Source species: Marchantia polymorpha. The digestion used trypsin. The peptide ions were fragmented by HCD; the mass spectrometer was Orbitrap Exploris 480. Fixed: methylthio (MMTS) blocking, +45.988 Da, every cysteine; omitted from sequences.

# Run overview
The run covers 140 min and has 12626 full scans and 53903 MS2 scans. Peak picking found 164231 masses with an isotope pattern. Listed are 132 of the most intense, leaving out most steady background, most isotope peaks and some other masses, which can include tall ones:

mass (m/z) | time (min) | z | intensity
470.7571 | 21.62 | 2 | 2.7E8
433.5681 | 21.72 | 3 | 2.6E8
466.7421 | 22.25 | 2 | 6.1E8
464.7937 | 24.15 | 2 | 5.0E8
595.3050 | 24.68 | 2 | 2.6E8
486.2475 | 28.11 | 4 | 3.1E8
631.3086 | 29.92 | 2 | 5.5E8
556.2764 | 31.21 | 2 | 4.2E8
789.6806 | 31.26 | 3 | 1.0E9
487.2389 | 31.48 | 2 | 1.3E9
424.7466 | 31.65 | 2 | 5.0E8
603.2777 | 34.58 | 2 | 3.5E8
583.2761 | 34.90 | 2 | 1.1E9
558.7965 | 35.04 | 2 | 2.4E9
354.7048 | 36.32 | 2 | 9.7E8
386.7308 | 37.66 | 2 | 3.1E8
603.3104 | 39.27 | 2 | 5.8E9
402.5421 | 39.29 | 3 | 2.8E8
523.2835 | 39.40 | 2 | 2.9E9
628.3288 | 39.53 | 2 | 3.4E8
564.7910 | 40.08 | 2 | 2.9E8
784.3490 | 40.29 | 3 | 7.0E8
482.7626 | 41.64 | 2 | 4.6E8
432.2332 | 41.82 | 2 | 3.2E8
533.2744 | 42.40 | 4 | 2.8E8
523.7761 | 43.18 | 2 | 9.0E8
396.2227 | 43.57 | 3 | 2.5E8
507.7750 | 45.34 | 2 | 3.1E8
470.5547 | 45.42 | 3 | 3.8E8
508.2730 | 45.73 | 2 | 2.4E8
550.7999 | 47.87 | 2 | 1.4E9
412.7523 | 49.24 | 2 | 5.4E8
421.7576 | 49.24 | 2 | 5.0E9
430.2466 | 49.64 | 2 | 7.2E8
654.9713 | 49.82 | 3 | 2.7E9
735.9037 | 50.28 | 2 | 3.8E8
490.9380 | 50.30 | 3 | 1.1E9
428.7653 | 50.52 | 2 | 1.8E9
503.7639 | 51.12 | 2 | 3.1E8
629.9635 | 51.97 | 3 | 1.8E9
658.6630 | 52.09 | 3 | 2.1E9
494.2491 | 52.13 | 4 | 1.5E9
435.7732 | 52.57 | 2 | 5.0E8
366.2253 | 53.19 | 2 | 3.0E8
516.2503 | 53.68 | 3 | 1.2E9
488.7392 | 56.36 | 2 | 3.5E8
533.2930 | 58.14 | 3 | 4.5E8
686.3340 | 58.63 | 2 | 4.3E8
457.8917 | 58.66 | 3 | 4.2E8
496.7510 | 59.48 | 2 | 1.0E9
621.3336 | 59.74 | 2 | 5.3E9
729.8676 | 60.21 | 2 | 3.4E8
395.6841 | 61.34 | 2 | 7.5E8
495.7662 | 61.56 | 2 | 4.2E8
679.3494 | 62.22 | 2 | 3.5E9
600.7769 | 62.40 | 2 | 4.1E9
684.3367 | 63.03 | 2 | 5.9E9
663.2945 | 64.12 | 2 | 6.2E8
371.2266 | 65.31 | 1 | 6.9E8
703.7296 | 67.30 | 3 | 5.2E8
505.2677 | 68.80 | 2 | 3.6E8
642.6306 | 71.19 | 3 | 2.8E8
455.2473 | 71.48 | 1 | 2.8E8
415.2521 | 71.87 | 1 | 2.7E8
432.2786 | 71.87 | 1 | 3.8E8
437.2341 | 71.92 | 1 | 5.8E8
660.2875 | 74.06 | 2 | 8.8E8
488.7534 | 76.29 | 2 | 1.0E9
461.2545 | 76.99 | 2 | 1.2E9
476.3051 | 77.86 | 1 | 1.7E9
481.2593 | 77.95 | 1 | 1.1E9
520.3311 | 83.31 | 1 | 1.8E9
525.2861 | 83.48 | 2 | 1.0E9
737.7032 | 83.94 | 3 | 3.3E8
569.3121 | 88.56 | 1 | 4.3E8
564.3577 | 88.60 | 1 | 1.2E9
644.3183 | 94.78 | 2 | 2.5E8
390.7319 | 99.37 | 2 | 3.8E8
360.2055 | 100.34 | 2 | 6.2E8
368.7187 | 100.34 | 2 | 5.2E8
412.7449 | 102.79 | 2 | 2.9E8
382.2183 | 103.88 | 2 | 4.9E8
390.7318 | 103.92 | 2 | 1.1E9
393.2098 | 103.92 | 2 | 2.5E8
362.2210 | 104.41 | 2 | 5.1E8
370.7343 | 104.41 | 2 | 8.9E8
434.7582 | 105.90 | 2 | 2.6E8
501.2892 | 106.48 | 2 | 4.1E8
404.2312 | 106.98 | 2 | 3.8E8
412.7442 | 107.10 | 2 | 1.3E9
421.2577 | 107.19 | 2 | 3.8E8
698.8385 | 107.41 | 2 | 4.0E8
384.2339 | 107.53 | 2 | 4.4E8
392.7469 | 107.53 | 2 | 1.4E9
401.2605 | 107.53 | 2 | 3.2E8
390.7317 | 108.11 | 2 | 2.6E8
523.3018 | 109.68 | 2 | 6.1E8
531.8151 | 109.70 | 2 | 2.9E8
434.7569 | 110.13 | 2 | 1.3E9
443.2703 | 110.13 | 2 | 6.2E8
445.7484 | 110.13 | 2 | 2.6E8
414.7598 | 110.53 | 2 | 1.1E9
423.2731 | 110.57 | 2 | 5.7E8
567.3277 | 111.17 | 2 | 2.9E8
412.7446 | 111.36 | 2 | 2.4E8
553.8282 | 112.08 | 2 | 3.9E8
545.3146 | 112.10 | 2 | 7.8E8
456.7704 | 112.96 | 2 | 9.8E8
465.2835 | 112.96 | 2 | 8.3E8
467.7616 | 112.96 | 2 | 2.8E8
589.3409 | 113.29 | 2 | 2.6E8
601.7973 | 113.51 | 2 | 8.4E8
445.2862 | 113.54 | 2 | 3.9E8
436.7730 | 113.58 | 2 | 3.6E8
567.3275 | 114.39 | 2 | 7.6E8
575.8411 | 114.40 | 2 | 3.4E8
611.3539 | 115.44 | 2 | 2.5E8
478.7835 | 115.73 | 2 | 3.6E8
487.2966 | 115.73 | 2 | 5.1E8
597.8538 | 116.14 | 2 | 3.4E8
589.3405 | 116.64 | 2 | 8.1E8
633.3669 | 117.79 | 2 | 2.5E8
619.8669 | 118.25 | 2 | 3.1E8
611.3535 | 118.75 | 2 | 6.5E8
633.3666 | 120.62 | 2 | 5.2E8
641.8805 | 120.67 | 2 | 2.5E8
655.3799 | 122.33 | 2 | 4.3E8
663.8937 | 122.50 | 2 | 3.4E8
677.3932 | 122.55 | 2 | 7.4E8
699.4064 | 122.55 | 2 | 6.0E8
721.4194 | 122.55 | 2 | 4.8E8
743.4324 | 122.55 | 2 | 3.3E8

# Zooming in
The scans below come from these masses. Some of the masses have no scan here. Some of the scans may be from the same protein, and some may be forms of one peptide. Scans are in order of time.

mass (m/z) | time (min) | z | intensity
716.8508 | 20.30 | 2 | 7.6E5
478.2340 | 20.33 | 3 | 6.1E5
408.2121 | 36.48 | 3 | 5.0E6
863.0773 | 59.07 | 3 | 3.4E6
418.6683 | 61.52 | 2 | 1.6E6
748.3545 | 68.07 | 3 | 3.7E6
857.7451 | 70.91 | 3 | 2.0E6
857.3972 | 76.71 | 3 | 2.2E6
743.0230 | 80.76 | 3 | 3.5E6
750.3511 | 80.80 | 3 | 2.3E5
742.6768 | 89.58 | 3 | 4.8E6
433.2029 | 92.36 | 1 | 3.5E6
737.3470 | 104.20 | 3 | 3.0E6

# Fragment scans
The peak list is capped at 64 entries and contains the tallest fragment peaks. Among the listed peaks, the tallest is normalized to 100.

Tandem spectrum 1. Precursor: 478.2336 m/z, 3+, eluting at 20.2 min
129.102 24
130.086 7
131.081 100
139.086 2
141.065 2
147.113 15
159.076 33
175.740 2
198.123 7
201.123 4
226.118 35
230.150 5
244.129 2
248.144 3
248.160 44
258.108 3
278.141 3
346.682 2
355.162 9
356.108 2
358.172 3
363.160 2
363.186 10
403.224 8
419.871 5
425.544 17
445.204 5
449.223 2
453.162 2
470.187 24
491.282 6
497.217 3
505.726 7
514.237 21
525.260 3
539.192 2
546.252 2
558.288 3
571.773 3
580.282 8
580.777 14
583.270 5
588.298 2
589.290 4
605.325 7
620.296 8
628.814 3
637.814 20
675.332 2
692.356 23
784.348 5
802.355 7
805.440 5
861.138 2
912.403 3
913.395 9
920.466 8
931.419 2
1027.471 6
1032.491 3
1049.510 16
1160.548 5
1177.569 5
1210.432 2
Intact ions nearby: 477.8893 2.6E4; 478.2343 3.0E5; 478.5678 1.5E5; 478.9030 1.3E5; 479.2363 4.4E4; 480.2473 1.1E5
What it could be:
1. SAPQEDISNKDTK (prob. 0.99)
Source protein: Uncharacterized protein (AXG93_773s1860, A0A176WCI0)
Fragment annotation: 147.113 y1, 248.160 y2, 363.186 y3, 491.282 y4, 605.325 y5, 692.356 y6, 346.682 y6++, 805.440 y7, 403.224 y7++, 920.466 y8, 1049.510 y9, 525.260 y9++, 1177.569 y10, 589.290 y10++, 637.814 y11++, 425.544 y11+++, 449.223 y12+++, 159.076 b2, 129.102 y1-H2O, 130.086 y1-NH3, 230.150 y2-H2O, 588.298 y5-NH3, 675.332 y6-NH3, 1032.491 y9-NH3, 1160.548 y10-NH3, 580.282 y10-H2O++, 580.777 y10-NH3++, 628.814 y11-H2O++, 141.065 b2-H2O, 131.081 a2, 198.123 int PQ-CO, 201.123 int IS, 226.118 int PQ, 244.129 int KD, 258.108 int QE, 355.162 int PQE, 358.172 int NKD, 445.204 int SNKD, 470.187 int PQED, 583.270 int PQEDI

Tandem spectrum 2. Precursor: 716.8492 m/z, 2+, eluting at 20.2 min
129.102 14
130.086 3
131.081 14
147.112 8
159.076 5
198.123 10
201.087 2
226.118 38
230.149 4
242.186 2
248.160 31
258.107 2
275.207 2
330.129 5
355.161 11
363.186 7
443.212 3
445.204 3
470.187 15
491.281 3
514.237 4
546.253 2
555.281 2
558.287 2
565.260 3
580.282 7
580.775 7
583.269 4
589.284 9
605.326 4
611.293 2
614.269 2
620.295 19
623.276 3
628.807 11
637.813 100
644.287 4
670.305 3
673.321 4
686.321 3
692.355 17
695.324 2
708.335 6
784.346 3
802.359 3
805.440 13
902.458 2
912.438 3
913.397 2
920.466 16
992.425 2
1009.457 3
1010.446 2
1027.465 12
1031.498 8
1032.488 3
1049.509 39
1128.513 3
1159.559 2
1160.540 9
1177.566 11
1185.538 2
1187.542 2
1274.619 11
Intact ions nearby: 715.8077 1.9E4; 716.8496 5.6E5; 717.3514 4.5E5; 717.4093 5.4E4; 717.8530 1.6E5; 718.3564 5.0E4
Same neutral mass as scan 1, at another charge and at about the same time. Shared peaks include scan 1's y5, y6, y7, y8, y9, y10, y10++ and y11++.
What it could be:
1. SAPQEDISNKDTK (prob. 0.99)
Source protein: Uncharacterized protein (AXG93_773s1860, A0A176WCI0)
Fragment annotation: 147.112 y1, 248.160 y2, 363.186 y3, 491.281 y4, 605.326 y5, 692.355 y6, 805.440 y7, 920.466 y8, 1049.509 y9, 1177.566 y10, 589.284 y10++, 1274.619 y11, 637.813 y11++, 159.076 b2, 1185.538 b11, 129.102 y1-H2O, 130.086 y1-NH3, 230.149 y2-H2O, 902.458 y8-H2O, 1031.498 y9-H2O, 1032.488 y9-NH3, 1159.559 y10-H2O, 1160.540 y10-NH3, 580.282 y10-H2O++, 580.775 y10-NH3++, 628.807 y11-H2O++, 131.081 a2, 708.335 prec-NH3++, 198.123 int PQ-CO, 226.118 int PQ, 258.107 int QE, 355.161 int PQE, 445.204 int SNKD, 470.187 int PQED, 583.269 int PQEDI, 670.305 int PQEDIS

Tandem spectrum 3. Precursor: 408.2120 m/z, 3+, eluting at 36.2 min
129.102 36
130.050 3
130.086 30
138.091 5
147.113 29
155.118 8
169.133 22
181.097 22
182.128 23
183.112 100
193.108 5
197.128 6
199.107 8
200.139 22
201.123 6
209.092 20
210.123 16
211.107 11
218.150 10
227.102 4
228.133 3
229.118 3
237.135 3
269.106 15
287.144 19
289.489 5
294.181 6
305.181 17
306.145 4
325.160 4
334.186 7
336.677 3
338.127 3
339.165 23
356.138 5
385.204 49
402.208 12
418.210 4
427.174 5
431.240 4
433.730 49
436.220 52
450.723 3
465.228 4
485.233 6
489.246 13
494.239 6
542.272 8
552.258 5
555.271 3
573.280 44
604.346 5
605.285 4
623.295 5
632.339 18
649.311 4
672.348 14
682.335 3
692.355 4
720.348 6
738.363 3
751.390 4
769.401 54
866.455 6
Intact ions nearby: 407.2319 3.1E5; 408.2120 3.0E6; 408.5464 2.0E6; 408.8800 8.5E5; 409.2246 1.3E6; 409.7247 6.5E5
What it could be:
1. QVEPPVHMSAK (prob. 0.99)
Source protein: Uncharacterized protein (AXG93_773s1860, A0A176WCI0)
Fragment annotation: 147.113 y1, 218.150 y2, 305.181 y3, 436.220 y4, 573.280 y5, 287.144 y5++, 672.348 y6, 336.677 y6++, 769.401 y7, 385.204 y7++, 866.455 y8, 433.730 y8++, 289.489 y8+++, 228.133 b2, 129.102 y1-H2O, 130.086 y1-NH3, 201.123 y2-NH3, 418.210 y4-H2O, 555.271 y5-H2O, 751.390 y7-H2O, 489.246 y9-H2O++, 210.123 b2-H2O, 211.107 b2-NH3, 339.165 b3-H2O, 632.339 b6-H2O, 450.723 b8-H2O++, 494.239 b9-H2O++, 200.139 a2, 402.208 prec-H2O+++, 169.133 int PV-CO, 197.128 int PV, 199.107 int EP-CO, 209.092 int EP-H2O, 227.102 int EP, 229.118 int VE, 237.135 int VH, 269.106 int HM, 294.181 int PPV, 334.186 int PVH, 338.127 int HMS-H2O, 356.138 int HMS, 427.174 int HMSA, 431.240 int PPVH, 465.228 int PVHM, 552.258 int PVHMS, 623.295 int PVHMSA, 649.311 int PPVHMS

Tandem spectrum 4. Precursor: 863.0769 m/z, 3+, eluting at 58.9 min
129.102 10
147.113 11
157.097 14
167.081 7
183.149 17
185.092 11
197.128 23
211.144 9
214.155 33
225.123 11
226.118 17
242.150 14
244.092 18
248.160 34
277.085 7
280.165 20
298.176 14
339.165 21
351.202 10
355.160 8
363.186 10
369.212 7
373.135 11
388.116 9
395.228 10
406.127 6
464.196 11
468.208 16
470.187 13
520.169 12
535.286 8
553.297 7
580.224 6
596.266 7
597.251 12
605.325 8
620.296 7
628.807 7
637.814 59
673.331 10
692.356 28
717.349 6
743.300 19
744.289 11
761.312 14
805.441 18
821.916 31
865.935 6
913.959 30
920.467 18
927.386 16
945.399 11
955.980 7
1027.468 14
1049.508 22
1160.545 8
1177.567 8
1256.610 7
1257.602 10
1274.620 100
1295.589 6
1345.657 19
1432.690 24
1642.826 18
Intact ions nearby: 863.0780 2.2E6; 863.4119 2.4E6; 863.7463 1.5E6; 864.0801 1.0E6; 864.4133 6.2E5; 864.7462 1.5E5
Against scan 2, the neutral mass is about 1154.53 Da heavier. Recurring here: that scan's y5, y6, y7, y8, y9, y10, y11 and y11++.
What it could be:
1. QLNEEM[+15.9949]PSPLSAPQEDISNKDTK (prob. 0.99)
Source protein: Uncharacterized protein (AXG93_773s1860, A0A176WCI0)
Fragment annotation: 147.113 y1, 248.160 y2, 363.186 y3, 605.325 y5, 692.356 y6, 805.441 y7, 920.467 y8, 1049.508 y9, 1177.567 y10, 1274.620 y11, 637.814 y11++, 1345.657 y12, 673.331 y12++, 1432.690 y13, 1642.826 y15, 821.916 y15++, 913.959 y17++, 242.150 b2, 761.312 b6, 945.399 b8, 129.102 y1-H2O, 1160.545 y10-NH3, 1256.610 y11-H2O, 1257.602 y11-NH3, 628.807 y11-H2O++, 225.123 b2-NH3, 339.165 b3-NH3, 468.208 b4-NH3, 596.266 b5-H2O, 597.251 b5-NH3, 743.300 b6-H2O, 744.289 b6-NH3, 927.386 b8-H2O, 1295.589 b12-H2O, 214.155 a2, 157.097 int PS-CO, 167.081 int PS-H2O, 183.149 int PL-CO, 185.092 int PS, 211.144 int PL, 226.118 int PQ, 244.092 int NE, 277.085 int EM[+15.9949], 280.165 int SPL-H2O, 298.176 int SPL, 355.160 int PQE, 369.212 int PLSA, 373.135 int NEE, 388.116 int EEM[+15.9949]-H2O, 395.228 int PSPL, 406.127 int EEM[+15.9949], 470.187 int PQED, 520.169 int NEEM[+15.9949], 553.297 int PSPLSA

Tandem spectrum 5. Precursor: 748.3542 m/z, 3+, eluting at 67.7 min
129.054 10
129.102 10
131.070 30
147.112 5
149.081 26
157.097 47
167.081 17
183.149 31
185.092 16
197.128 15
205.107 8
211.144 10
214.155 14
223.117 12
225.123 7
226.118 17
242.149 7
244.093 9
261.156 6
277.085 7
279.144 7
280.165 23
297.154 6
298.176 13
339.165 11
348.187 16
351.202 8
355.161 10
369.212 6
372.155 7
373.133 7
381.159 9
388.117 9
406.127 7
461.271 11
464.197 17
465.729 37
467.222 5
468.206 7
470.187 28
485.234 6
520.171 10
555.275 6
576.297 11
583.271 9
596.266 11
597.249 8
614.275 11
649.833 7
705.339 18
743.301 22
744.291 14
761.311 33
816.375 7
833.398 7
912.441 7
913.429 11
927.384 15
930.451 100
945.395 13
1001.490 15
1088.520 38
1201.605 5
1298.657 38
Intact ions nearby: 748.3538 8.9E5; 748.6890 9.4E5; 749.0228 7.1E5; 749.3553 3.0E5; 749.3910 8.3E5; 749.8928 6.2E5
Against scan 4, the neutral mass is about 344.17 Da lighter. Recurring here: that scan's b2, b6, b8 and y1. Moved by the same mass: that scan's y5 to 261.156 (y2 here), y6 to 348.187 (y3 here), y7 to 461.271 (y4 here), y8 to 576.297 (y5 here), y9 to 705.339 (y6 here).
What it could be:
1. QLNEEM[+15.9949]PSPLSAPQEDISNK (prob. 0.99)
Source protein: Uncharacterized protein (AXG93_773s1860, A0A176WCI0)
Fragment annotation: 147.112 y1, 261.156 y2, 348.187 y3, 461.271 y4, 576.297 y5, 705.339 y6, 833.398 y7, 930.451 y8, 465.729 y8++, 1001.490 y9, 1088.520 y10, 1201.605 y11, 1298.657 y12, 649.833 y12++, 242.149 b2, 485.234 b4, 614.275 b5, 761.311 b6, 945.395 b8, 129.102 y1-H2O, 816.375 y7-NH3, 912.441 y8-H2O, 913.429 y8-NH3, 225.123 b2-NH3, 339.165 b3-NH3, 467.222 b4-H2O, 468.206 b4-NH3, 596.266 b5-H2O, 597.249 b5-NH3, 743.301 b6-H2O, 744.291 b6-NH3, 927.384 b8-H2O, 214.155 a2, 157.097 int PS-CO, 167.081 int PS-H2O, 183.149 int PL-CO, 185.092 int PS, 211.144 int PL, 226.118 int PQ, 244.093 int NE, 277.085 int EM[+15.9949], 280.165 int SPL-H2O, 297.154 int APQ, 298.176 int SPL, 355.161 int PQE, 369.212 int PLSA, 373.133 int NEE, 388.117 int EEM[+15.9949]-H2O, 406.127 int EEM[+15.9949], 470.187 int PQED, 520.171 int NEEM[+15.9949], 583.271 int PQEDI

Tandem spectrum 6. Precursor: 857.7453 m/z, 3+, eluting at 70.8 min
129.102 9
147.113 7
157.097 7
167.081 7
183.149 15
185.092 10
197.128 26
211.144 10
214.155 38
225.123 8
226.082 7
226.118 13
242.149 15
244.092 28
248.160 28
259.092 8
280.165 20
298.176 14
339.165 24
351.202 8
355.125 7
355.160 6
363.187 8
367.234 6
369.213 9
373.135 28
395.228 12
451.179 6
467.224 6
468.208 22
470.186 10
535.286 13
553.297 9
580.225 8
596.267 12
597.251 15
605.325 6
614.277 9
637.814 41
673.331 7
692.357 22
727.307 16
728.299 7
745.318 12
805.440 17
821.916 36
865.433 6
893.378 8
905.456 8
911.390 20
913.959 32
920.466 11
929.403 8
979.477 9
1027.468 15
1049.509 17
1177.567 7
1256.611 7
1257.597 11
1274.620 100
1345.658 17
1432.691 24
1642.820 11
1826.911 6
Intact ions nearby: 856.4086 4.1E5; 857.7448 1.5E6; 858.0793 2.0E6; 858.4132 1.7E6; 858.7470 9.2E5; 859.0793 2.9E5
Against scan 4, the neutral mass is about 15.99 Da lighter. Recurring here: that scan's y11, y11++, y12, y12++, y13, y15, y15++ and y17++. Moved by the same mass: that scan's b6 to 745.318, b8 to 929.403.
What it could be:
1. QLNEEMPSPLSAPQEDISNKDTK (prob. 0.99)
Source protein: Uncharacterized protein (AXG93_773s1860, A0A176WCI0)
Fragment annotation: 147.113 y1, 248.160 y2, 363.187 y3, 605.325 y5, 692.357 y6, 805.440 y7, 920.466 y8, 1049.509 y9, 1177.567 y10, 1274.620 y11, 637.814 y11++, 1345.658 y12, 673.331 y12++, 1432.691 y13, 1642.820 y15, 821.916 y15++, 865.433 y16++, 1826.911 y17, 913.959 y17++, 979.477 y18++, 242.149 b2, 614.277 b5, 745.318 b6, 929.403 b8, 129.102 y1-H2O, 1256.611 y11-H2O, 1257.597 y11-NH3, 225.123 b2-NH3, 339.165 b3-NH3, 467.224 b4-H2O, 468.208 b4-NH3, 596.267 b5-H2O, 597.251 b5-NH3, 727.307 b6-H2O, 911.390 b8-H2O, 214.155 a2, 157.097 int PS-CO, 167.081 int PS-H2O, 183.149 int PL-CO, 185.092 int PS, 211.144 int PL, 226.082 int NE-H2O, 226.118 int PQ, 244.092 int NE, 259.092 int EE, 280.165 int SPL-H2O, 298.176 int SPL, 355.125 int NEE-H2O, 355.160 int PQE, 369.213 int PLSA, 373.135 int NEE, 395.228 int PSPL, 470.186 int PQED, 553.297 int PSPLSA

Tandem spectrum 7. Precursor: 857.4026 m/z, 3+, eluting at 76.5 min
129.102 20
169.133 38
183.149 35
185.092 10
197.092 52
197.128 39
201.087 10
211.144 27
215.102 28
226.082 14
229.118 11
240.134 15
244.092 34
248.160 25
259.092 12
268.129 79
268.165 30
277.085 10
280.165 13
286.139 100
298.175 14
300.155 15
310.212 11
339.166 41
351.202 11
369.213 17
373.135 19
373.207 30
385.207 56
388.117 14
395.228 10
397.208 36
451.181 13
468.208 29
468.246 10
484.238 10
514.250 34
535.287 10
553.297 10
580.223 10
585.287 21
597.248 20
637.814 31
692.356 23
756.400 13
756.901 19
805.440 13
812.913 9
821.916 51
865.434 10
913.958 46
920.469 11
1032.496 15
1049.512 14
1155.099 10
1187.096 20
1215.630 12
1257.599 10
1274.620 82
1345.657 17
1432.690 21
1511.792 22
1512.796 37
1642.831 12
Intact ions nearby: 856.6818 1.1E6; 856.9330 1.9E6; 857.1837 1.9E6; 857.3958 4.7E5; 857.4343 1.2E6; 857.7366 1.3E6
Compared with scan 4, the neutral mass is about 17.02 Da lighter. Recurring here: that scan's y9, y11, y11++, y12, y13, y15, y15++ and y17++.
What it could be:
1. [-17.0265]-QLNEEM[+15.9949]PSPLSAPQEDISNKDTK (prob. 0.99)
Source protein: Uncharacterized protein (AXG93_773s1860, A0A176WCI0)
Fragment annotation: 248.160 y2, 692.356 y6, 805.440 y7, 920.469 y8, 1049.512 y9, 1274.620 y11, 637.814 y11++, 1345.657 y12, 1432.690 y13, 1642.831 y15, 821.916 y15++, 865.434 y16++, 913.958 y17++, 339.166 b3, 468.208 b4, 597.248 b5, 129.102 y1-H2O, 1257.599 y11-NH3, 812.913 y15-H2O++, 451.181 b4-NH3, 580.223 b5-NH3, 197.128 a2, 280.165 int SPL-H2O, 298.175 int SPL, 369.213 int PLSA, 373.135 int NEE, 385.207 int SPLS, 395.228 int PSPL, 553.297 int PSPLSA

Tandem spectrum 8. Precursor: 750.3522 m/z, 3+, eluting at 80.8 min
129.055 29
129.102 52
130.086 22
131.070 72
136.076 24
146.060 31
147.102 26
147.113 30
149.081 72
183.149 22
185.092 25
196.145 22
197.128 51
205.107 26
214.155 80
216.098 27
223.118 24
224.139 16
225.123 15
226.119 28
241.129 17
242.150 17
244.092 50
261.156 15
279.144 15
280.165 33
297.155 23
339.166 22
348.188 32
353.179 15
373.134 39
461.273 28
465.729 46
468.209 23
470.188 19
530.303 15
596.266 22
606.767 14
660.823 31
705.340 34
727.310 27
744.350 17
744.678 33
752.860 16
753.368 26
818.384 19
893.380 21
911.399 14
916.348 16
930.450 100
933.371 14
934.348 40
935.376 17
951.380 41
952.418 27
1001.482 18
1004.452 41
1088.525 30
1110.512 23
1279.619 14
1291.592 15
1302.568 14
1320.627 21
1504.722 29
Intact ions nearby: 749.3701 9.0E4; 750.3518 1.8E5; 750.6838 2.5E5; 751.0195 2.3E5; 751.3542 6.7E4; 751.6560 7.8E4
What it could be: unassigned

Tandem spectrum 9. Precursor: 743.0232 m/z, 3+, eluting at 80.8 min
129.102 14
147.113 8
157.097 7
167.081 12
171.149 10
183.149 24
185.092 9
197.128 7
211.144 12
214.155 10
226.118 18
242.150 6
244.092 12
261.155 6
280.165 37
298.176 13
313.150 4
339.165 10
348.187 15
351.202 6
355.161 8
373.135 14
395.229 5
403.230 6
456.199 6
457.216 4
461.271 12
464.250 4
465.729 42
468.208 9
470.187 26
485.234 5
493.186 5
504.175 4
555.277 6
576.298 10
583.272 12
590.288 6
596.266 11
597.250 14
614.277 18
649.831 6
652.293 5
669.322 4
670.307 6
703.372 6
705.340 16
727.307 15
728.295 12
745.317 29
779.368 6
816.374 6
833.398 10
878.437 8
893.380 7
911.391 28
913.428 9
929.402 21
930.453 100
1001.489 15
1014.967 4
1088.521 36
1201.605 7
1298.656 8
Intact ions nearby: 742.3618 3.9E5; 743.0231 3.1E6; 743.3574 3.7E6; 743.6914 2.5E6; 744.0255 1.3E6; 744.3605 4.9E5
Against scan 5, the neutral mass is about 15.99 Da lighter. Recurring here: that scan's y7, y8, y8++, y9, y10, y11, y12 and y12++. Shifted by that mass: that scan's b6 to 745.317, b8 to 929.402.
What it could be:
1. QLNEEMPSPLSAPQEDISNK (prob. 0.99)
Source protein: Uncharacterized protein (AXG93_773s1860, A0A176WCI0)
Fragment annotation: 147.113 y1, 261.155 y2, 348.187 y3, 461.271 y4, 576.298 y5, 705.340 y6, 833.398 y7, 930.453 y8, 465.729 y8++, 1001.489 y9, 1088.521 y10, 1201.605 y11, 1298.656 y12, 649.831 y12++, 242.150 b2, 485.234 b4, 614.277 b5, 745.317 b6, 929.402 b8, 129.102 y1-H2O, 816.374 y7-NH3, 913.428 y8-NH3, 457.216 y8-NH3++, 339.165 b3-NH3, 468.208 b4-NH3, 596.266 b5-H2O, 597.250 b5-NH3, 727.307 b6-H2O, 728.295 b6-NH3, 911.391 b8-H2O, 214.155 a2, 157.097 int PS-CO, 167.081 int PS-H2O, 183.149 int PL-CO, 185.092 int PS, 211.144 int PL, 226.118 int PQ, 244.092 int NE, 280.165 int SPL-H2O, 298.176 int SPL, 355.161 int PQE, 373.135 int NEE, 395.229 int PSPL, 470.187 int PQED, 504.175 int NEEM, 583.272 int PQEDI, 670.307 int PQEDIS

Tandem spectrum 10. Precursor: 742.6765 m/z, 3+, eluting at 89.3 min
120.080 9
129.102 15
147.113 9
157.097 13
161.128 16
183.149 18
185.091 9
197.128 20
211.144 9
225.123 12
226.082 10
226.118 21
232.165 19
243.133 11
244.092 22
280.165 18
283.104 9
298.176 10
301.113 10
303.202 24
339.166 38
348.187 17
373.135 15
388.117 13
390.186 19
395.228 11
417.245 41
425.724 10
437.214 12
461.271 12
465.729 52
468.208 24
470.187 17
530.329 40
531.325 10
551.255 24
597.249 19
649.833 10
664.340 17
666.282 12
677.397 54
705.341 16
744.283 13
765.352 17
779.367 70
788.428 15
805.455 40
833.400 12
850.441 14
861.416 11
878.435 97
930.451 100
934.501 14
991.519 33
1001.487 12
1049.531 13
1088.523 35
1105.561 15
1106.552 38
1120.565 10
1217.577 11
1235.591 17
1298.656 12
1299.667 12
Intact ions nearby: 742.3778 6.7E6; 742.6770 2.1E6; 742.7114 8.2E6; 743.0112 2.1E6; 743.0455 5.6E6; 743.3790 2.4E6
Relative to scan 5, the neutral mass is about 17.03 Da lighter. Shared peaks include scan 5's y6, y7, y8, y8++, y9, y10, y12 and y12++. Moved by the same mass: that scan's b2 to 225.123, b4 to 468.208, b5 to 597.249, b6 to 744.283.
What it could be:
1. [-17.0265]-QLNEEM[+15.9949]PSPLSAPQEDISNK (prob. 0.99)
Source protein: Uncharacterized protein (AXG93_773s1860, A0A176WCI0)
Fragment annotation: 147.113 y1, 348.187 y3, 461.271 y4, 705.341 y6, 833.400 y7, 930.451 y8, 465.729 y8++, 1001.487 y9, 1088.523 y10, 1298.656 y12, 649.833 y12++, 225.123 b2, 339.166 b3, 468.208 b4, 597.249 b5, 744.283 b6, 129.102 y1-H2O, 197.128 a2, 280.165 int SPL-H2O, 298.176 int SPL, 373.135 int NEE, 395.228 int PSPL, 470.187 int PQED, 1299.667 y12 iso1

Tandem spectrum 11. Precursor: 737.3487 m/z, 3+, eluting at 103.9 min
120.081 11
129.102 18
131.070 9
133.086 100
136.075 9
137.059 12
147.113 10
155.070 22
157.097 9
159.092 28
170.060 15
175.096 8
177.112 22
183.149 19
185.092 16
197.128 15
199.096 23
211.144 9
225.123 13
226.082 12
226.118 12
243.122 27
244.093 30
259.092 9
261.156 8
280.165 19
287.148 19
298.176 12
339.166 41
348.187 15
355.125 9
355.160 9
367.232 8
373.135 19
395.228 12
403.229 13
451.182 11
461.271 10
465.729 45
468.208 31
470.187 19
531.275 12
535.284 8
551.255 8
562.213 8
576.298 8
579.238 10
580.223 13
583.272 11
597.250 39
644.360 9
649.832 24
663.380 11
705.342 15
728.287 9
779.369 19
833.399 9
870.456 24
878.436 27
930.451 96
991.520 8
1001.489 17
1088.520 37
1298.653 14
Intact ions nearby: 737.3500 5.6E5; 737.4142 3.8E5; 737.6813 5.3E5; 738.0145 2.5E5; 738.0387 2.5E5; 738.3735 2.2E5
Relative to scan 10, the neutral mass is about 15.98 Da lighter. The peaks in common include scan 10's y6, y7, y8, y8++, y9, y10, y12 and y12++. Shifted by that mass: scan 10's b6 to 728.287.
What it could be:
1. [-17.0265]-QLNEEMPSPLSAPQEDISNK (prob. 0.99)
Source protein: Uncharacterized protein (AXG93_773s1860, A0A176WCI0)
Fragment annotation: 147.113 y1, 261.156 y2, 348.187 y3, 461.271 y4, 576.298 y5, 705.342 y6, 833.399 y7, 930.451 y8, 465.729 y8++, 1001.489 y9, 1088.520 y10, 1298.653 y12, 649.832 y12++, 225.123 b2, 339.166 b3, 468.208 b4, 597.250 b5, 728.287 b6, 129.102 y1-H2O, 451.182 b4-NH3, 579.238 b5-H2O, 580.223 b5-NH3, 197.128 a2, 157.097 int PS-CO, 183.149 int PL-CO, 185.092 int PS, 211.144 int PL, 226.082 int NE-H2O, 226.118 int PQ, 244.093 int NE, 259.092 int EE, 280.165 int SPL-H2O, 298.176 int SPL, 355.125 int NEE-H2O, 355.160 int PQE, 373.135 int NEE, 395.228 int PSPL, 470.187 int PQED, 583.272 int PQEDI

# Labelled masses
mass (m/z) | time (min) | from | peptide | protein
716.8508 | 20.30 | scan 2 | SAPQEDISNKDTK | Uncharacterized protein (A0A176WCI0)
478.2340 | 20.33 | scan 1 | SAPQEDISNKDTK | Uncharacterized protein (A0A176WCI0)
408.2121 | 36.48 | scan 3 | QVEPPVHMSAK | Uncharacterized protein (A0A176WCI0)
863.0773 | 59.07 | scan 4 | QLNEEM[+15.9949]PSPLSAPQEDISNKDTK | Uncharacterized protein (A0A176WCI0)
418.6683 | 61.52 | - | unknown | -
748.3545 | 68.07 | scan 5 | QLNEEM[+15.9949]PSPLSAPQEDISNK | Uncharacterized protein (A0A176WCI0)
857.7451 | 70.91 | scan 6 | QLNEEMPSPLSAPQEDISNKDTK | Uncharacterized protein (A0A176WCI0)
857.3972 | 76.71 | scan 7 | [-17.0265]-QLNEEM[+15.9949]PSPLSAPQEDISNKDTK | Uncharacterized protein (A0A176WCI0)
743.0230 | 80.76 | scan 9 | QLNEEMPSPLSAPQEDISNK | Uncharacterized protein (A0A176WCI0)
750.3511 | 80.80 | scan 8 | unknown | -
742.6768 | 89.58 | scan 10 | [-17.0265]-QLNEEM[+15.9949]PSPLSAPQEDISNK | Uncharacterized protein (A0A176WCI0)
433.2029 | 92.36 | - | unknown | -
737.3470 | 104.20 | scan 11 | [-17.0265]-QLNEEMPSPLSAPQEDISNK | Uncharacterized protein (A0A176WCI0)

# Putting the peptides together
- Scans 1, 2, 3, 4, 5, 6, 7, 9, 10 and 11: 4 peptides of Uncharacterized protein (AXG93_773s1860, A0A176WCI0). These scans cover residues 321-354 of its 400 residues.